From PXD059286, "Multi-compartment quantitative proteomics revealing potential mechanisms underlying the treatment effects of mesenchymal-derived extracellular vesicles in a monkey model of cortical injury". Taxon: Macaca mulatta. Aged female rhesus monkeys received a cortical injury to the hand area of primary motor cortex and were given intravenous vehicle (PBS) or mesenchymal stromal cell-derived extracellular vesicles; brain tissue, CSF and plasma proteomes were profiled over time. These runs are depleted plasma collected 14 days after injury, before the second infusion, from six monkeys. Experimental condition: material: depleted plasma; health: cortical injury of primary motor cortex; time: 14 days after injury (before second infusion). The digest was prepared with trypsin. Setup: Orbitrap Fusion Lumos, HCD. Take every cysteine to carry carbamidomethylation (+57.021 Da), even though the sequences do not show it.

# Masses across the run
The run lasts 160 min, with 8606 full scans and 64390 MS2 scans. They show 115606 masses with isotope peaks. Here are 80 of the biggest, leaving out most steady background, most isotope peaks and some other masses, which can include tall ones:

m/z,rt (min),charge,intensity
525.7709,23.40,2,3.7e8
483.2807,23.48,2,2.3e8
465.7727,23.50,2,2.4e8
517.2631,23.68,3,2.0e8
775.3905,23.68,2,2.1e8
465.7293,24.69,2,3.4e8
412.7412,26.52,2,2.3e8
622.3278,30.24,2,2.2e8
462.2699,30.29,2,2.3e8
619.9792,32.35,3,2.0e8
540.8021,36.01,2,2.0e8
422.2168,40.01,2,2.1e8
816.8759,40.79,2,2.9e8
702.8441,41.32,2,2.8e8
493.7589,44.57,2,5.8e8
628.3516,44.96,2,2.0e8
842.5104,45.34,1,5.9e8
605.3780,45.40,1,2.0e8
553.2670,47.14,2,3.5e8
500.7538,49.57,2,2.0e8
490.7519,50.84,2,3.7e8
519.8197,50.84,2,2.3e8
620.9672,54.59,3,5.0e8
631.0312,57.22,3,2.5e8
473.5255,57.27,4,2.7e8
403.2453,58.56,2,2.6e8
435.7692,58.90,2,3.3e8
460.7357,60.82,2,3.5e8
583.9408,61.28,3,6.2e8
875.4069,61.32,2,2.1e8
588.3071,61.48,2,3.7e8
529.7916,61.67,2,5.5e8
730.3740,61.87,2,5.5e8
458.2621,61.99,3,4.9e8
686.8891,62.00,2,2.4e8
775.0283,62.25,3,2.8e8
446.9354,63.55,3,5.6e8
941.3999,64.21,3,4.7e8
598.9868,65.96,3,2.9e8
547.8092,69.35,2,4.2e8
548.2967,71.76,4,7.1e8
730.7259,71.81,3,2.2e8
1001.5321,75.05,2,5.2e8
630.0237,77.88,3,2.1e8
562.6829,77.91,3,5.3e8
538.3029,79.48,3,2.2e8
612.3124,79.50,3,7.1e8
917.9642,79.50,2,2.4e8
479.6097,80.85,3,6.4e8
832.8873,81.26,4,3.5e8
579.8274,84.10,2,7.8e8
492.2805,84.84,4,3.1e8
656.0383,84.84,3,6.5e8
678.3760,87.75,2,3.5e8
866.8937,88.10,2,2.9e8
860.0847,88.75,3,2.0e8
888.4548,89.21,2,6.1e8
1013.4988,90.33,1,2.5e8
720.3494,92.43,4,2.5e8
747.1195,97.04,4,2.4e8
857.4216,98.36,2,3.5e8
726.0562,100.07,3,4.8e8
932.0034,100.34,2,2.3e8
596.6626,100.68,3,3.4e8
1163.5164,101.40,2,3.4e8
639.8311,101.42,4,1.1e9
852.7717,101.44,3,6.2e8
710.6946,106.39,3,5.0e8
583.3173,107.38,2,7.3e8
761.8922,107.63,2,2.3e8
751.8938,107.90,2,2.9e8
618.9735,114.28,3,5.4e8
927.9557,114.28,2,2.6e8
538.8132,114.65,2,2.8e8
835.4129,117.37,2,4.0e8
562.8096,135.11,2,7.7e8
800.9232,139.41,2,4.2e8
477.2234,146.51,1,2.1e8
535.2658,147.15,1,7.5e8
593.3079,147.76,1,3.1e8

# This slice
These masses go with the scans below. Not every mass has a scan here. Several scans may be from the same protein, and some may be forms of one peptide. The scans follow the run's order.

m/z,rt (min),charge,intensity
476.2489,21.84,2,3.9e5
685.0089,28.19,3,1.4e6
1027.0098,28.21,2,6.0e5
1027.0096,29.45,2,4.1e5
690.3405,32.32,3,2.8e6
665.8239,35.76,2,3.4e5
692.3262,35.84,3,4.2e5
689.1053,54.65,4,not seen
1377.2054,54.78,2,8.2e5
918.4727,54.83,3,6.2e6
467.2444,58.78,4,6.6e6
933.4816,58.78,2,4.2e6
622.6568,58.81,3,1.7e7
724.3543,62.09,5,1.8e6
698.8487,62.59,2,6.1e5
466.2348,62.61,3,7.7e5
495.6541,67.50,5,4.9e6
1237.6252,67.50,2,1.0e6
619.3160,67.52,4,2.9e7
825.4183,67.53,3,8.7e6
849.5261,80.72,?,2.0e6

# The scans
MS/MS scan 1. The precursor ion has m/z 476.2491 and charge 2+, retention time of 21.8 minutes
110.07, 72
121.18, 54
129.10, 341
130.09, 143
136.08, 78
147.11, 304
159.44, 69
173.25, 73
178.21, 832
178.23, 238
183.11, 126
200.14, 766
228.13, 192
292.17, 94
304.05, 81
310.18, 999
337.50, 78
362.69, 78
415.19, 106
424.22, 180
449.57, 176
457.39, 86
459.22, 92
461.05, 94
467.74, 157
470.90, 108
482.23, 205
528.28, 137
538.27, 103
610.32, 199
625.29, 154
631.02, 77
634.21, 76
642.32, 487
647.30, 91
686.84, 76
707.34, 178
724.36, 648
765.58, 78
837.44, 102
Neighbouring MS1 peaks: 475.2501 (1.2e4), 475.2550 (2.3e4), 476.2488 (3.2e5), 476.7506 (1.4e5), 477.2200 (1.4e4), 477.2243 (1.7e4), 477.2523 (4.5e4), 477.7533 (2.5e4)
Labelled peaks:
147.11	y1 +K
310.18	y2 +Y
482.23	y4 +GD
610.32	y5 +K
724.36	y6 +N
362.69	y6 2+
837.44	y7 +L
228.13	b2 +NL
642.32	b6
129.10	y1-H2O
130.09	y1-NH3
292.17	y2-H2O
707.34	y6-NH3
625.29	b6-NH3
200.14	a2
467.74	precursor-NH3 2+
415.19	int. NKGD
136.08	immonium Y
Candidate sequences:
1. NLNKGDYK (prob. 99%)
Source protein: Serotransferrin (TF, A0A5K1UJL3)

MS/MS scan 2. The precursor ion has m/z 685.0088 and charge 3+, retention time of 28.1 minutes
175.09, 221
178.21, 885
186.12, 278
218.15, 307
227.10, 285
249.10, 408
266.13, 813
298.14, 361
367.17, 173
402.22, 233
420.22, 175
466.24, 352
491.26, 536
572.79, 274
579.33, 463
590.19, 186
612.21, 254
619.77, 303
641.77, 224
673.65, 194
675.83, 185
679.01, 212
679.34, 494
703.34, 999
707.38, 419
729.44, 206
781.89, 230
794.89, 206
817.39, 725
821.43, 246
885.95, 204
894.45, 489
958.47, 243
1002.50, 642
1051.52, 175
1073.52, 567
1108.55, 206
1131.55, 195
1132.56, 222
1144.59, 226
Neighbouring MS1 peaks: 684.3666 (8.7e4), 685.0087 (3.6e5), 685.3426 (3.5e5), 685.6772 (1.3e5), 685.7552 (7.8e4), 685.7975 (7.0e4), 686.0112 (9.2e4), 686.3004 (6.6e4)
Labelled peaks:
218.15	y2 +AK
420.22	y3 +W[Oxidation]
491.26	y4 +A
703.34	y6 +PD
817.39	y7 +N
1002.50	y9 +GK
1131.55	y10 +E
894.45	y16 2+
266.13	b2 +HQ
367.17	b3 +T
466.24	b4 +V
579.33	b5 +L
707.38	b6 +Q
821.43	b7 +N
1051.52	b9 +TE
1108.55	b10 +G
781.89	b14 2+
249.10	b2-NH3
175.09	b3-H2O 2+
402.22	b7-H2O 2+
679.01	precursor-H2O 3+
679.34	precursor-NH3 3+
186.12	int. GK
1132.56	y10 M+1
Candidate sequences:
1. HQTVLQNTEGKNPDAW[Oxidation]AK (prob. 90%)
Source protein: Serotransferrin (TF, A0A5K1UJL3)

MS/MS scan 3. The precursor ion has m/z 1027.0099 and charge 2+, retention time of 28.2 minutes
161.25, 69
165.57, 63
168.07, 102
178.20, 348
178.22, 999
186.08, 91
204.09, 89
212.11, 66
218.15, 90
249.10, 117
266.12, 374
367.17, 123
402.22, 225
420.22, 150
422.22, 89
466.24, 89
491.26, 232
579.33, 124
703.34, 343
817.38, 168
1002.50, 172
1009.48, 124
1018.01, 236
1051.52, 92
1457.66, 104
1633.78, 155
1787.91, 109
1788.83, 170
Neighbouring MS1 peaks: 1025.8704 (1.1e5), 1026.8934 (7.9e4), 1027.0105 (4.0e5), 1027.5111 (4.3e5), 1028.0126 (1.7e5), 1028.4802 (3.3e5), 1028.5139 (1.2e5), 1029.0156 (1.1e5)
Same neutral mass as scan 2, at another charge and at about the same time. Shared peaks include that scan's b5, b9, y2, y3, y4, y6, y7 and y9.
Labelled peaks:
218.15	y2 +AK
420.22	y3 +W[Oxidation]
491.26	y4 +A
703.34	y6 +PD
817.38	y7 +N
1002.50	y9 +GK
1787.91	y16
266.12	b2 +HQ
367.17	b3 +T
466.24	b4 +V
579.33	b5 +L
1051.52	b9
1633.78	b15
402.22	y3-H2O
1457.66	y13-NH3
249.10	b2-NH3
1018.01	precursor-H2O 2+
Candidate sequences:
1. HQTVLQNTEGKNPDAW[Oxidation]AK (prob. 90%)
Source protein: Serotransferrin (TF, A0A5K1UJL3)

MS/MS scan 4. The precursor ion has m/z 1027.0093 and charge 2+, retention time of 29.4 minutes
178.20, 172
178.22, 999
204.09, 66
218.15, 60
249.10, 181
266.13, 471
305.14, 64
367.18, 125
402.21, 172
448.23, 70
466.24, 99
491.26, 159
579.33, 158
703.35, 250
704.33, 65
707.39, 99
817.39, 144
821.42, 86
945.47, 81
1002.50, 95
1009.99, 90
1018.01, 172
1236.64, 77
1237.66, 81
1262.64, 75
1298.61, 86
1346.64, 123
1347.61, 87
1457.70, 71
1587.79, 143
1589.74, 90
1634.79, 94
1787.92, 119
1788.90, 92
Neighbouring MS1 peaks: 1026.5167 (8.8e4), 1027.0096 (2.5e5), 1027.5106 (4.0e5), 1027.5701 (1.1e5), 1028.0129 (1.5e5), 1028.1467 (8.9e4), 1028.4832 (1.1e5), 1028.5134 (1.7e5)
The same neutral mass as scan 2, at another charge. Recurring here: scan 2's b5, b6, b7, y2, y4, y6, y7 and y9.
Labelled peaks:
218.15	y2 +AK
491.26	y4 +AW[Oxidation]
703.35	y6 +PD
817.39	y7 +N
945.47	y8 +K
1002.50	y9 +G
1346.64	y12 +NTE
1587.79	y14 +LQ
1787.92	y16 +TV
266.13	b2 +HQ
367.18	b3 +T
466.24	b4 +V
579.33	b5 +L
707.39	b6 +Q
821.42	b7 +N
1236.64	b11
402.21	y3-H2O
249.10	b2-NH3
448.23	b4-H2O
1018.01	precursor-H2O 2+
1237.66	b11 M+1
Candidate sequences:
1. HQTVLQNTEGKNPDAW[Oxidation]AK (prob. 75%)
2. another sequence or form (prob. 25%)
Source protein: Serotransferrin (TF, A0A5K1UJL3), if the peptide is right

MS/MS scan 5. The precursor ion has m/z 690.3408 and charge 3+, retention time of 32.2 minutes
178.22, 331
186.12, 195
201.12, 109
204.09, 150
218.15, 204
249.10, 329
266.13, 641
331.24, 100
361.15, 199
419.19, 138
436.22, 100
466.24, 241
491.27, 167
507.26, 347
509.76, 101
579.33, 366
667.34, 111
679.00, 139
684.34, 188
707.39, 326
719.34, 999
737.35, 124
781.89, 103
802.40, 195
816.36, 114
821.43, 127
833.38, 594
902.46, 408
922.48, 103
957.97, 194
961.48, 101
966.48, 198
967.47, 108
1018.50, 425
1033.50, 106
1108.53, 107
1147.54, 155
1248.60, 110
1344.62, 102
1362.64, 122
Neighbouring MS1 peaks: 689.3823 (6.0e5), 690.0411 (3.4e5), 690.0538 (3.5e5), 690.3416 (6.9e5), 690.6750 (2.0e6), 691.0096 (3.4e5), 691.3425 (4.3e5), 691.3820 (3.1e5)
Against scan 3, the neutral mass is about 16.00 Da heavier. The peaks in common include scan 3's b2, b4, b5 and y2. Shifted by that mass: scan 3's y3 to 436.22, y4 to 507.26, y6 to 719.34, y7 to 833.38, y9 to 1018.50.
Labelled peaks:
218.15	y2 +AK
436.22	y3 +W[Dioxidation]
507.26	y4 +A
719.34	y6 +PD
833.38	y7 +N
961.48	y8 +K
1018.50	y9 +G
509.76	y9 2+
1147.54	y10 +E
1248.60	y11 +T
1362.64	y12 +N
802.40	y14 2+ +LQ
902.46	y16 2+ +TV
966.48	y17 2+ +Q
266.13	b2 +HQ
466.24	b4 +TV
579.33	b5 +L
707.39	b6 +Q
821.43	b7 +N
922.48	b8 +T
1108.53	b10 +EG
781.89	b14 2+
201.12	y2-NH3
419.19	y3-NH3
816.36	y7-NH3
1344.62	y12-H2O
737.35	y13-NH3 2+
957.97	y17-NH3 2+
249.10	b2-NH3
1033.50	b9-H2O
667.34	b12-NH3 2+
684.34	precursor-H2O 3+
186.12	int. GK
361.15	int. AW[Dioxidation]A
Candidate sequences:
1. HQTVLQNTEGKNPDAW[Dioxidation]AK (prob. 90%)
Source protein: Serotransferrin (TF, A0A5K1UJL3)

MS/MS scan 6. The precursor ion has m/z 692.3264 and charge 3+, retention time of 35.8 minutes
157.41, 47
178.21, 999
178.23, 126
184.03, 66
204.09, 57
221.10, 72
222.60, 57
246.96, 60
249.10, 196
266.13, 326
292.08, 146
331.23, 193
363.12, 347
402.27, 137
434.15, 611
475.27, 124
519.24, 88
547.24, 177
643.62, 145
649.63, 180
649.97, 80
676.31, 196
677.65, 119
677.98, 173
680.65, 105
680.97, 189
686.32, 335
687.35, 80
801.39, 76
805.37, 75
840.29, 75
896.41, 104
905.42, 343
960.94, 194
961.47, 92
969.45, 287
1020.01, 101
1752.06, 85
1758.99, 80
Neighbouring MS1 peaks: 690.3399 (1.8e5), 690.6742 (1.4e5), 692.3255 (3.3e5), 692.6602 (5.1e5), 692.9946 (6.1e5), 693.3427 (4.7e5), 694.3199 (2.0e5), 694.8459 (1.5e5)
Labelled peaks:
475.27	y4
687.35	y6 +PD
801.39	y7 +N
805.37	y14 2+
905.42	y16 2+ +TV
969.45	y17 2+ +Q
266.13	b2 +HQ
896.41	y16-H2O 2+
960.94	y17-NH3 2+
249.10	b2-NH3
686.32	precursor-H2O 3+
Candidate sequences:
1. HQTVLQNTEGKNPDAWAK + a calcium ion in place of two protons (+37.947 Da) (site open) (prob. 40%)
2. another sequence or form (prob. 60%)
Source protein: Serotransferrin (TF, A0A5K1UJL3), if the peptide is right

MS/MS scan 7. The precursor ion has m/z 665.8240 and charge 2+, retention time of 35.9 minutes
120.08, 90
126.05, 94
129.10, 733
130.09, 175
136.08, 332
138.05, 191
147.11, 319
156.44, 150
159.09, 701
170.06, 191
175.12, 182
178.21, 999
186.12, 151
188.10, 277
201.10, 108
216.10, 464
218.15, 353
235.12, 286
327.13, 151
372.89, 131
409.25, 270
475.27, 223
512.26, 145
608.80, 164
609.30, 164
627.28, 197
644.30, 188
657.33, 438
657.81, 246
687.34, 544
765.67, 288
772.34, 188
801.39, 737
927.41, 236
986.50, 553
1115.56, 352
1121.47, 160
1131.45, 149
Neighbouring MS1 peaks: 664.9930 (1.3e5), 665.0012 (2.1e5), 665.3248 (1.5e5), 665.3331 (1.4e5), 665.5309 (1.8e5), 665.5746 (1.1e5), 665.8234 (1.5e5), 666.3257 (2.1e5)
Labelled peaks:
147.11	y1 +K
218.15	y2 +A
475.27	y4 +AW
687.34	y6 +PD
801.39	y7 +N
986.50	y9 +GK
1115.56	y10 +E
608.80	y11 2+ +T
216.10	b2 +NT
644.30	b6
927.41	b9 +PDA
129.10	y1-H2O
130.09	y1-NH3
327.13	b3-H2O
627.28	b6-NH3
188.10	a2
186.12	int. GK
159.09	immonium W
Candidate sequences:
1. NTEGKNPDAWAK (prob. 99%)
Source protein: Serotransferrin (TF, A0A5K1UJL3)

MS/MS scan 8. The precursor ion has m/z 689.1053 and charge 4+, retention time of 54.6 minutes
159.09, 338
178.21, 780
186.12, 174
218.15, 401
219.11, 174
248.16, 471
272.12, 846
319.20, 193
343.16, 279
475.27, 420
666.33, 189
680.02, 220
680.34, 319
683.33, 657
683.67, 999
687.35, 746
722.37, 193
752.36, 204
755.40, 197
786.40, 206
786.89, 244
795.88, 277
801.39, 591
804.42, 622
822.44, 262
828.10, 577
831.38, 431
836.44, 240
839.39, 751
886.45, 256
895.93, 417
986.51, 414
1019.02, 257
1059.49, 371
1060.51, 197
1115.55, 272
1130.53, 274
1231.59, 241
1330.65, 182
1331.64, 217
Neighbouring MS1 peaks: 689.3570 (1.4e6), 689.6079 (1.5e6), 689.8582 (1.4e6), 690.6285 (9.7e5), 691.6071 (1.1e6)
Against scan 7, the neutral mass is about 1422.76 Da heavier. Recurring here: scan 7's y2, y4, y6, y7, y9 and y10.
Labelled peaks:
218.15	y2 +AK
475.27	y4 +AW
687.35	y6 +PD
801.39	y7 +N
986.51	y9 +GK
1115.55	y10 +E
1330.65	y12 +NT
786.40	y14 2+ +LQ
886.45	y16 2+ +TV
1019.02	y18 2+ +HQ
722.37	y19 3+ +K
755.40	y20 3+ +V
804.42	y21 3+ +F
828.10	y22 3+ +A
272.12	b3 +GDV
343.16	b4 +A
836.44	b8-H2O
186.12	int. GK
219.11	int. AF
159.09	immonium W
786.89	y14 2+ M+1
Candidate sequences:
1. GDVAFVKHQTVLQNTEGKNPDAWAK (prob. 99%)
Source protein: Serotransferrin (TF, A0A5K1UJL3)

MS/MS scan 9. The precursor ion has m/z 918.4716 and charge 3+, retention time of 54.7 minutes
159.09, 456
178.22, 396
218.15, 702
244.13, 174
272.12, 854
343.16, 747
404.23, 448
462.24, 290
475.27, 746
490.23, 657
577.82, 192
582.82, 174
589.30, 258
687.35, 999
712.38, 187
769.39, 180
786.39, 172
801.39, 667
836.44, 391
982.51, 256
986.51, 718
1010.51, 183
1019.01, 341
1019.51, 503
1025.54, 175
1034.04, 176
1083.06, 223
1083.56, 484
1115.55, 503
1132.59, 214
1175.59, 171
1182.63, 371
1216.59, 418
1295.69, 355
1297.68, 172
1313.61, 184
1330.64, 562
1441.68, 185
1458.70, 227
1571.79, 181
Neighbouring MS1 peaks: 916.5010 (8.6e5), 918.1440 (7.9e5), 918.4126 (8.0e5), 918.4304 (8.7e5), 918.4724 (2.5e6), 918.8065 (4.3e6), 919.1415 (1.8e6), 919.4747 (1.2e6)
The same neutral mass as scan 8, at another charge and at about the same time. The peaks in common include scan 8's y4, y6, y7, y9, y10, y12, y14 2+ and y18 2+.
Labelled peaks:
218.15	y2 +AK
404.23	y3 +W
475.27	y4 +A
687.35	y6 +PD
801.39	y7 +N
986.51	y9 +GK
1115.55	y10 +E
1216.59	y11 +T
1330.64	y12 +N
1458.70	y13 +Q
1571.79	y14 +L
786.39	y14 2+
1019.01	y18 2+
1083.06	y19 2+ +K
1132.59	y20 2+ +V
272.12	b3 +GDV
343.16	b4 +A
490.23	b5 +F
589.30	b6 +V
982.51	b9 +KHQ
1083.56	b10 +T
1182.63	b11 +V
1034.04	b19 2+
1175.59	b22 2+ +PDA
1313.61	y12-NH3
1441.68	y13-NH3
836.44	b8-H2O
582.82	b11-H2O 2+
244.13	a3
462.24	a5
159.09	immonium W
1019.51	y18 2+ M+1
Candidate sequences:
1. GDVAFVKHQTVLQNTEGKNPDAWAK (prob. 99%)
Source protein: Serotransferrin (TF, A0A5K1UJL3)

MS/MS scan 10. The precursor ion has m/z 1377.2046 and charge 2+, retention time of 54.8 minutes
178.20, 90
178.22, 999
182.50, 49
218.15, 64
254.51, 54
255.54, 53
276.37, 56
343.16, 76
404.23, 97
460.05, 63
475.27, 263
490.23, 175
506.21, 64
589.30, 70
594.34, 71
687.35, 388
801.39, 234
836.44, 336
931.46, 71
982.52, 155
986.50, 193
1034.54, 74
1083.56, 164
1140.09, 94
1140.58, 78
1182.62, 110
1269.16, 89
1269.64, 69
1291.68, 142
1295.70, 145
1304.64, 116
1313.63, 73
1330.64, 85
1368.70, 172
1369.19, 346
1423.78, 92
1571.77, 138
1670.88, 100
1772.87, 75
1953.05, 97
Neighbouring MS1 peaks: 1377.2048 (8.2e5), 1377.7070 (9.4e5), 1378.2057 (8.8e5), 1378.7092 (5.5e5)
Same neutral mass as scan 9, at another charge and at about the same time. Shared peaks include scan 9's y2, y3, y4, y6, y7, y9, y12 and y14.
Labelled peaks:
218.15	y2 +AK
404.23	y3 +W
475.27	y4 +A
687.35	y6 +PD
801.39	y7 +N
986.50	y9 +GK
1330.64	y12 +NTE
1571.77	y14 +LQ
1670.88	y15 +V
343.16	b4
490.23	b5 +F
589.30	b6 +V
982.52	b9 +KHQ
1083.56	b10 +T
1182.62	b11 +V
1295.70	b12 +L
1423.78	b13 +Q
1953.05	b18
1140.09	b21 2+ +NPD
1313.63	y12-NH3
836.44	b8-H2O
1368.70	precursor-NH3 2+
1369.19	precursor-NH3 2+ M+1
Candidate sequences:
1. GDVAFVKHQTVLQNTEGKNPDAWAK (prob. 99%)
Source protein: Serotransferrin (TF, A0A5K1UJL3)

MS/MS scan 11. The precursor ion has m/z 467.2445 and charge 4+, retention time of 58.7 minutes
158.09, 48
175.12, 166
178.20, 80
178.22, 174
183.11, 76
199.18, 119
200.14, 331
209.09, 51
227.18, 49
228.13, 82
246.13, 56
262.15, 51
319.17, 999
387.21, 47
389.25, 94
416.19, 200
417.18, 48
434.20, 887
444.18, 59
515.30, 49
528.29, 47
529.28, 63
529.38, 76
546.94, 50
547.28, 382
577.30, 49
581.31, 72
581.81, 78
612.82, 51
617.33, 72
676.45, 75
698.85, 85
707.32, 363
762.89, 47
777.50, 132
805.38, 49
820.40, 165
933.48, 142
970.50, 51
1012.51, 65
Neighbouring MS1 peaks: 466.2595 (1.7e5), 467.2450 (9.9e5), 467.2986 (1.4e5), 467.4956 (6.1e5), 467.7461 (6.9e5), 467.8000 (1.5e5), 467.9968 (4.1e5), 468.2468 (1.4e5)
Labelled peaks:
175.12	y1 +R
262.15	y2 +S
319.17	y3 +G
434.20	y4 +D
547.28	y5 +L
707.32	y6 +C
820.40	y7 +L
612.82	y10 2+ +YKL
698.85	y12 2+ +GD
762.89	y13 2+ +K
546.94	y14 3+ +N
228.13	b2 +NL
805.38	b7
933.48	b8 +K
158.09	y1-NH3
416.19	y4-H2O
209.09	y4-NH3 2+
529.28	y5-H2O
200.14	a2
199.18	int. LL-CO
227.18	int. LL
387.21	int. LLC
Candidate sequences:
1. NLNKGDYKLLCLDGSR (prob. 99%)
Source protein: Serotransferrin (TF, A0A5K1UJL3)

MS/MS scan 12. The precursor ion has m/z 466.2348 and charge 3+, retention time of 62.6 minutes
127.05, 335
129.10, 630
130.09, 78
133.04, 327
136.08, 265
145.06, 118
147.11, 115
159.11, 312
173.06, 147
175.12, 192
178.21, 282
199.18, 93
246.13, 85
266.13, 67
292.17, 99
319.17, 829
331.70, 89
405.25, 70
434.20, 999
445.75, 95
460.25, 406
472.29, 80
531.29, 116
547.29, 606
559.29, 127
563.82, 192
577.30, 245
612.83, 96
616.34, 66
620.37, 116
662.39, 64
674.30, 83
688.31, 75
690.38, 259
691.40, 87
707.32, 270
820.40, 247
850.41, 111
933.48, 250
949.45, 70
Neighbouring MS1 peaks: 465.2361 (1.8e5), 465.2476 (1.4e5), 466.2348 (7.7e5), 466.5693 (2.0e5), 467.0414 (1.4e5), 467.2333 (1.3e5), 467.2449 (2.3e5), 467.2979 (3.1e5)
Against scan 11, this peptide measures about 469.27 Da lighter. Shared peaks include scan 11's y1, y3, y4, y5, y6, y7 and y10 2+.
Labelled peaks:
175.12	y1 +R
319.17	y3 +GS
434.20	y4 +D
547.29	y5 +L
707.32	y6 +C
820.40	y7 +L
933.48	y8 +L
531.29	y9 2+ +K
612.83	y10 2+ +Y
173.06	b2 +GD
577.30	b5 +YKL
690.38	b6 +L
850.41	b7 +C
559.29	b5-H2O
145.06	a2
662.39	a6
292.17	int. YK
405.25	int. YKL
133.04	immonium C(cam)
136.08	immonium Y
Candidate sequences:
1. GDYKLLCLDGSR (prob. 99%)
Source protein: Serotransferrin (TF, A0A5K1UJL3)

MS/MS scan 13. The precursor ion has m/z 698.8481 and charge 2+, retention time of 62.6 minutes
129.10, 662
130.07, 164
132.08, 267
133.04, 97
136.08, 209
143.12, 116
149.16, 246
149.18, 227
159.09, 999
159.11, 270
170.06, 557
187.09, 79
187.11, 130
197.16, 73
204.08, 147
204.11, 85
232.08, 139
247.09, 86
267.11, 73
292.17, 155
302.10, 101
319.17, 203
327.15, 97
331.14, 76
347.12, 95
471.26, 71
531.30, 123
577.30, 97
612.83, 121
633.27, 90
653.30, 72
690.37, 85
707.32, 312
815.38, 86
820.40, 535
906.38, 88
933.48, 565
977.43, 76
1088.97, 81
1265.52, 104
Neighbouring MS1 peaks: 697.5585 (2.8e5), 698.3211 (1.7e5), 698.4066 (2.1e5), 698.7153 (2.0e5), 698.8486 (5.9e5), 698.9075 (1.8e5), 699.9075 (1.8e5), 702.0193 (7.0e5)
The same neutral mass as scan 12, at another charge and at about the same time. Shared peaks include that scan's b5, b6, y3, y6, y7, y8, y9 2+ and y10 2+.
Labelled peaks:
319.17	y3 +GSR
707.32	y6 +CLD
820.40	y7 +L
933.48	y8 +L
531.30	y9 2+ +K
612.83	y10 2+ +Y
577.30	b5
690.37	b6 +L
133.04	immonium C(cam)
136.08	immonium Y
Candidate sequences:
1. GDYKLLCLDGSR (prob. 99%)
Source protein: Serotransferrin (TF, A0A5K1UJL3)

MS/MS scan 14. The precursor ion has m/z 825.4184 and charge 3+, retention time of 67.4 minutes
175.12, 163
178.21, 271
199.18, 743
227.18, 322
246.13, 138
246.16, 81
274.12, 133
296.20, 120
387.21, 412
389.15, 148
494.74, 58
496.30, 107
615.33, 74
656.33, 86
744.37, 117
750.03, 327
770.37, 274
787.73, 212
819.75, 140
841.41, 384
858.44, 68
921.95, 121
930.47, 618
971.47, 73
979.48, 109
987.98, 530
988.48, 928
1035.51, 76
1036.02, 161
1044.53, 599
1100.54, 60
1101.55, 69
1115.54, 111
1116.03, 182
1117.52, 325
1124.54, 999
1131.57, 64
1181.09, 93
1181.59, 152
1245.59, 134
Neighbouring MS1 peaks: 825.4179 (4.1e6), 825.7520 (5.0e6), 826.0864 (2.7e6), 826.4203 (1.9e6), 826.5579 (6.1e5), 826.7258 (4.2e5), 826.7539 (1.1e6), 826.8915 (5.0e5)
Labelled peaks:
175.12	y1 +R
246.16	y2 +A
496.30	y4 +HL
656.33	y5 +C
770.37	y6 +N
841.41	y7 +A
988.48	y8 +F
494.74	y8 2+
1117.52	y9 +E
1245.59	y10 +Q
858.44	y14 2+
930.47	y16 2+ +GS
987.98	y17 2+ +D
1044.53	y18 2+ +L
1124.54	y19 2+ +C
750.03	y19 3+
1181.09	y20 2+ +L
787.73	y20 3+
227.18	b2 +LL
387.21	b3 +C
921.95	y16-NH3 2+
979.48	y17-NH3 2+
1035.51	y18-H2O 2+
1036.02	y18-NH3 2+
1115.54	y19-H2O 2+
1116.03	y19-NH3 2+
199.18	a2
819.75	precursor-NH3 3+
246.13	int. LC-CO
274.12	int. LC
389.15	int. CLD
1181.59	y20 2+ M+1
Candidate sequences:
1. LLCLDGSRKSVQEFANCHLAR (prob. 99%)
Source protein: Serotransferrin (TF, A0A5K1UJL3)

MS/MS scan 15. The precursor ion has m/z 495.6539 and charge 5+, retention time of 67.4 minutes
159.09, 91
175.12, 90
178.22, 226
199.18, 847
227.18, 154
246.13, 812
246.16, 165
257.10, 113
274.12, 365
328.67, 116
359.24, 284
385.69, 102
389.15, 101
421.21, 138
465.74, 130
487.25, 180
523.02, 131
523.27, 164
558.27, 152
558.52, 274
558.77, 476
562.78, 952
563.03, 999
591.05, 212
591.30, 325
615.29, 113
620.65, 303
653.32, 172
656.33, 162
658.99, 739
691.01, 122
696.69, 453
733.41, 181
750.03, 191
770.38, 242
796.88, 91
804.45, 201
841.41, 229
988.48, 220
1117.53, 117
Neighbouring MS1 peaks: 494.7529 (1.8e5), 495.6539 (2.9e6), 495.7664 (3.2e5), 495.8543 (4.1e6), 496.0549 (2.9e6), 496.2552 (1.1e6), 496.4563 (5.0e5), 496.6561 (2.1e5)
Same neutral mass as scan 14, in a different charge state and at about the same time. The peaks in common include scan 14's y1, y2, y5, y6, y7, y8, y9 and y19 3+.
Labelled peaks:
175.12	y1 +R
246.16	y2 +A
359.24	y3 +L
656.33	y5 +CH
328.67	y5 2+
770.38	y6 +N
385.69	y6 2+
841.41	y7 +A
421.21	y7 2+
988.48	y8 +F
1117.53	y9 +E
620.65	y16 3+
658.99	y17 3+ +D
696.69	y18 3+ +L
750.03	y19 3+ +C
227.18	b2 +LL
199.18	a2
246.13	int. LC-CO
274.12	int. LC
389.15	int. CLD
Candidate sequences:
1. LLCLDGSRKSVQEFANCHLAR (prob. 99%)
Source protein: Serotransferrin (TF, A0A5K1UJL3)

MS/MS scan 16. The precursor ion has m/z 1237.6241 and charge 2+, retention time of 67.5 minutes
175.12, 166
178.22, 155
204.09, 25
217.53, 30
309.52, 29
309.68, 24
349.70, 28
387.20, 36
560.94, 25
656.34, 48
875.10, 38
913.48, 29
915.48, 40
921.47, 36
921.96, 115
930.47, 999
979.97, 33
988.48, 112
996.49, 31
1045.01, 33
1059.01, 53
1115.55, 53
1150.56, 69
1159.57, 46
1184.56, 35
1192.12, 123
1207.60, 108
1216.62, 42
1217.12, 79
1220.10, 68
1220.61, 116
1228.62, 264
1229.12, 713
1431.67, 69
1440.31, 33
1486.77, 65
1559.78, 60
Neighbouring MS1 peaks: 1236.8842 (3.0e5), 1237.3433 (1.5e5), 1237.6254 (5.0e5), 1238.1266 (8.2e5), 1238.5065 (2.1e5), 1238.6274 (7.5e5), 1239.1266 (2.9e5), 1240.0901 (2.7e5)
The same neutral mass as scan 14, at another charge and at about the same time. Shared peaks include that scan's b3, y1, y5, y8 and y16 2+.
Labelled peaks:
175.12	y1 +R
656.34	y5
988.48	y8 +FAN
1431.67	y12
1559.78	y13 +K
930.47	y16 2+ +GSR
387.20	b3 +LLC
915.48	b8
1486.77	b13
1150.56	b20 2+
921.47	y16-H2O 2+
921.96	y16-NH3 2+
1115.55	y19-H2O 2+
1228.62	precursor-H2O 2+
1229.12	precursor-NH3 2+
Candidate sequences:
1. LLCLDGSRKSVQEFANCHLAR (prob. 90%)
Source protein: Serotransferrin (TF, A0A5K1UJL3)

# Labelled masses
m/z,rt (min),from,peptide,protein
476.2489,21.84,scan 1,NLNKGDYK,Serotransferrin (A0A5K1UJL3)
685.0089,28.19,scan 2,HQTVLQNTEGKNPDAW[Oxidation]AK,Serotransferrin (A0A5K1UJL3)
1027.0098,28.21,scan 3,HQTVLQNTEGKNPDAW[Oxidation]AK,Serotransferrin (A0A5K1UJL3)
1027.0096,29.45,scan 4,HQTVLQNTEGKNPDAW[Oxidation]AK (uncertain),"Serotransferrin (A0A5K1UJL3), if the peptide is right"
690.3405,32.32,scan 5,HQTVLQNTEGKNPDAW[Dioxidation]AK,Serotransferrin (A0A5K1UJL3)
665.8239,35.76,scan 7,NTEGKNPDAWAK,Serotransferrin (A0A5K1UJL3)
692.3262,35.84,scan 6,"HQTVLQNTEGKNPDAWAK and a calcium ion in place of two protons (+37.947 Da), position not fixed by the fragments (only a guess)","Serotransferrin (A0A5K1UJL3), if the peptide is right"
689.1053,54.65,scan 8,GDVAFVKHQTVLQNTEGKNPDAWAK,Serotransferrin (A0A5K1UJL3)
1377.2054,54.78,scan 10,GDVAFVKHQTVLQNTEGKNPDAWAK,Serotransferrin (A0A5K1UJL3)
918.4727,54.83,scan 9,GDVAFVKHQTVLQNTEGKNPDAWAK,Serotransferrin (A0A5K1UJL3)
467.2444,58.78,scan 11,NLNKGDYKLLCLDGSR,Serotransferrin (A0A5K1UJL3)
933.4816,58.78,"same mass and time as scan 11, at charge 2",NLNKGDYKLLCLDGSR,Serotransferrin (A0A5K1UJL3)
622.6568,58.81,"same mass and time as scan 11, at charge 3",NLNKGDYKLLCLDGSR,Serotransferrin (A0A5K1UJL3)
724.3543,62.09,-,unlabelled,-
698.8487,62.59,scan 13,GDYKLLCLDGSR,Serotransferrin (A0A5K1UJL3)
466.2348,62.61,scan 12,GDYKLLCLDGSR,Serotransferrin (A0A5K1UJL3)
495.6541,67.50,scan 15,LLCLDGSRKSVQEFANCHLAR,Serotransferrin (A0A5K1UJL3)
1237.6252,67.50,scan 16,LLCLDGSRKSVQEFANCHLAR,Serotransferrin (A0A5K1UJL3)
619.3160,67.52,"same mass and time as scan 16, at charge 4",LLCLDGSRKSVQEFANCHLAR,Serotransferrin (A0A5K1UJL3)
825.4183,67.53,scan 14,LLCLDGSRKSVQEFANCHLAR,Serotransferrin (A0A5K1UJL3)
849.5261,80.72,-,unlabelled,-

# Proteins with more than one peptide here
- Scans 1, 2, 3, 5, 7, 8, 9, 10, 11, 12, 13, 14, 15 and 16: 7 peptides of Serotransferrin (TF, A0A5K1UJL3). These scans cover residues 547-600 of its 698 residues. Scans 4 and 6 may belong here too.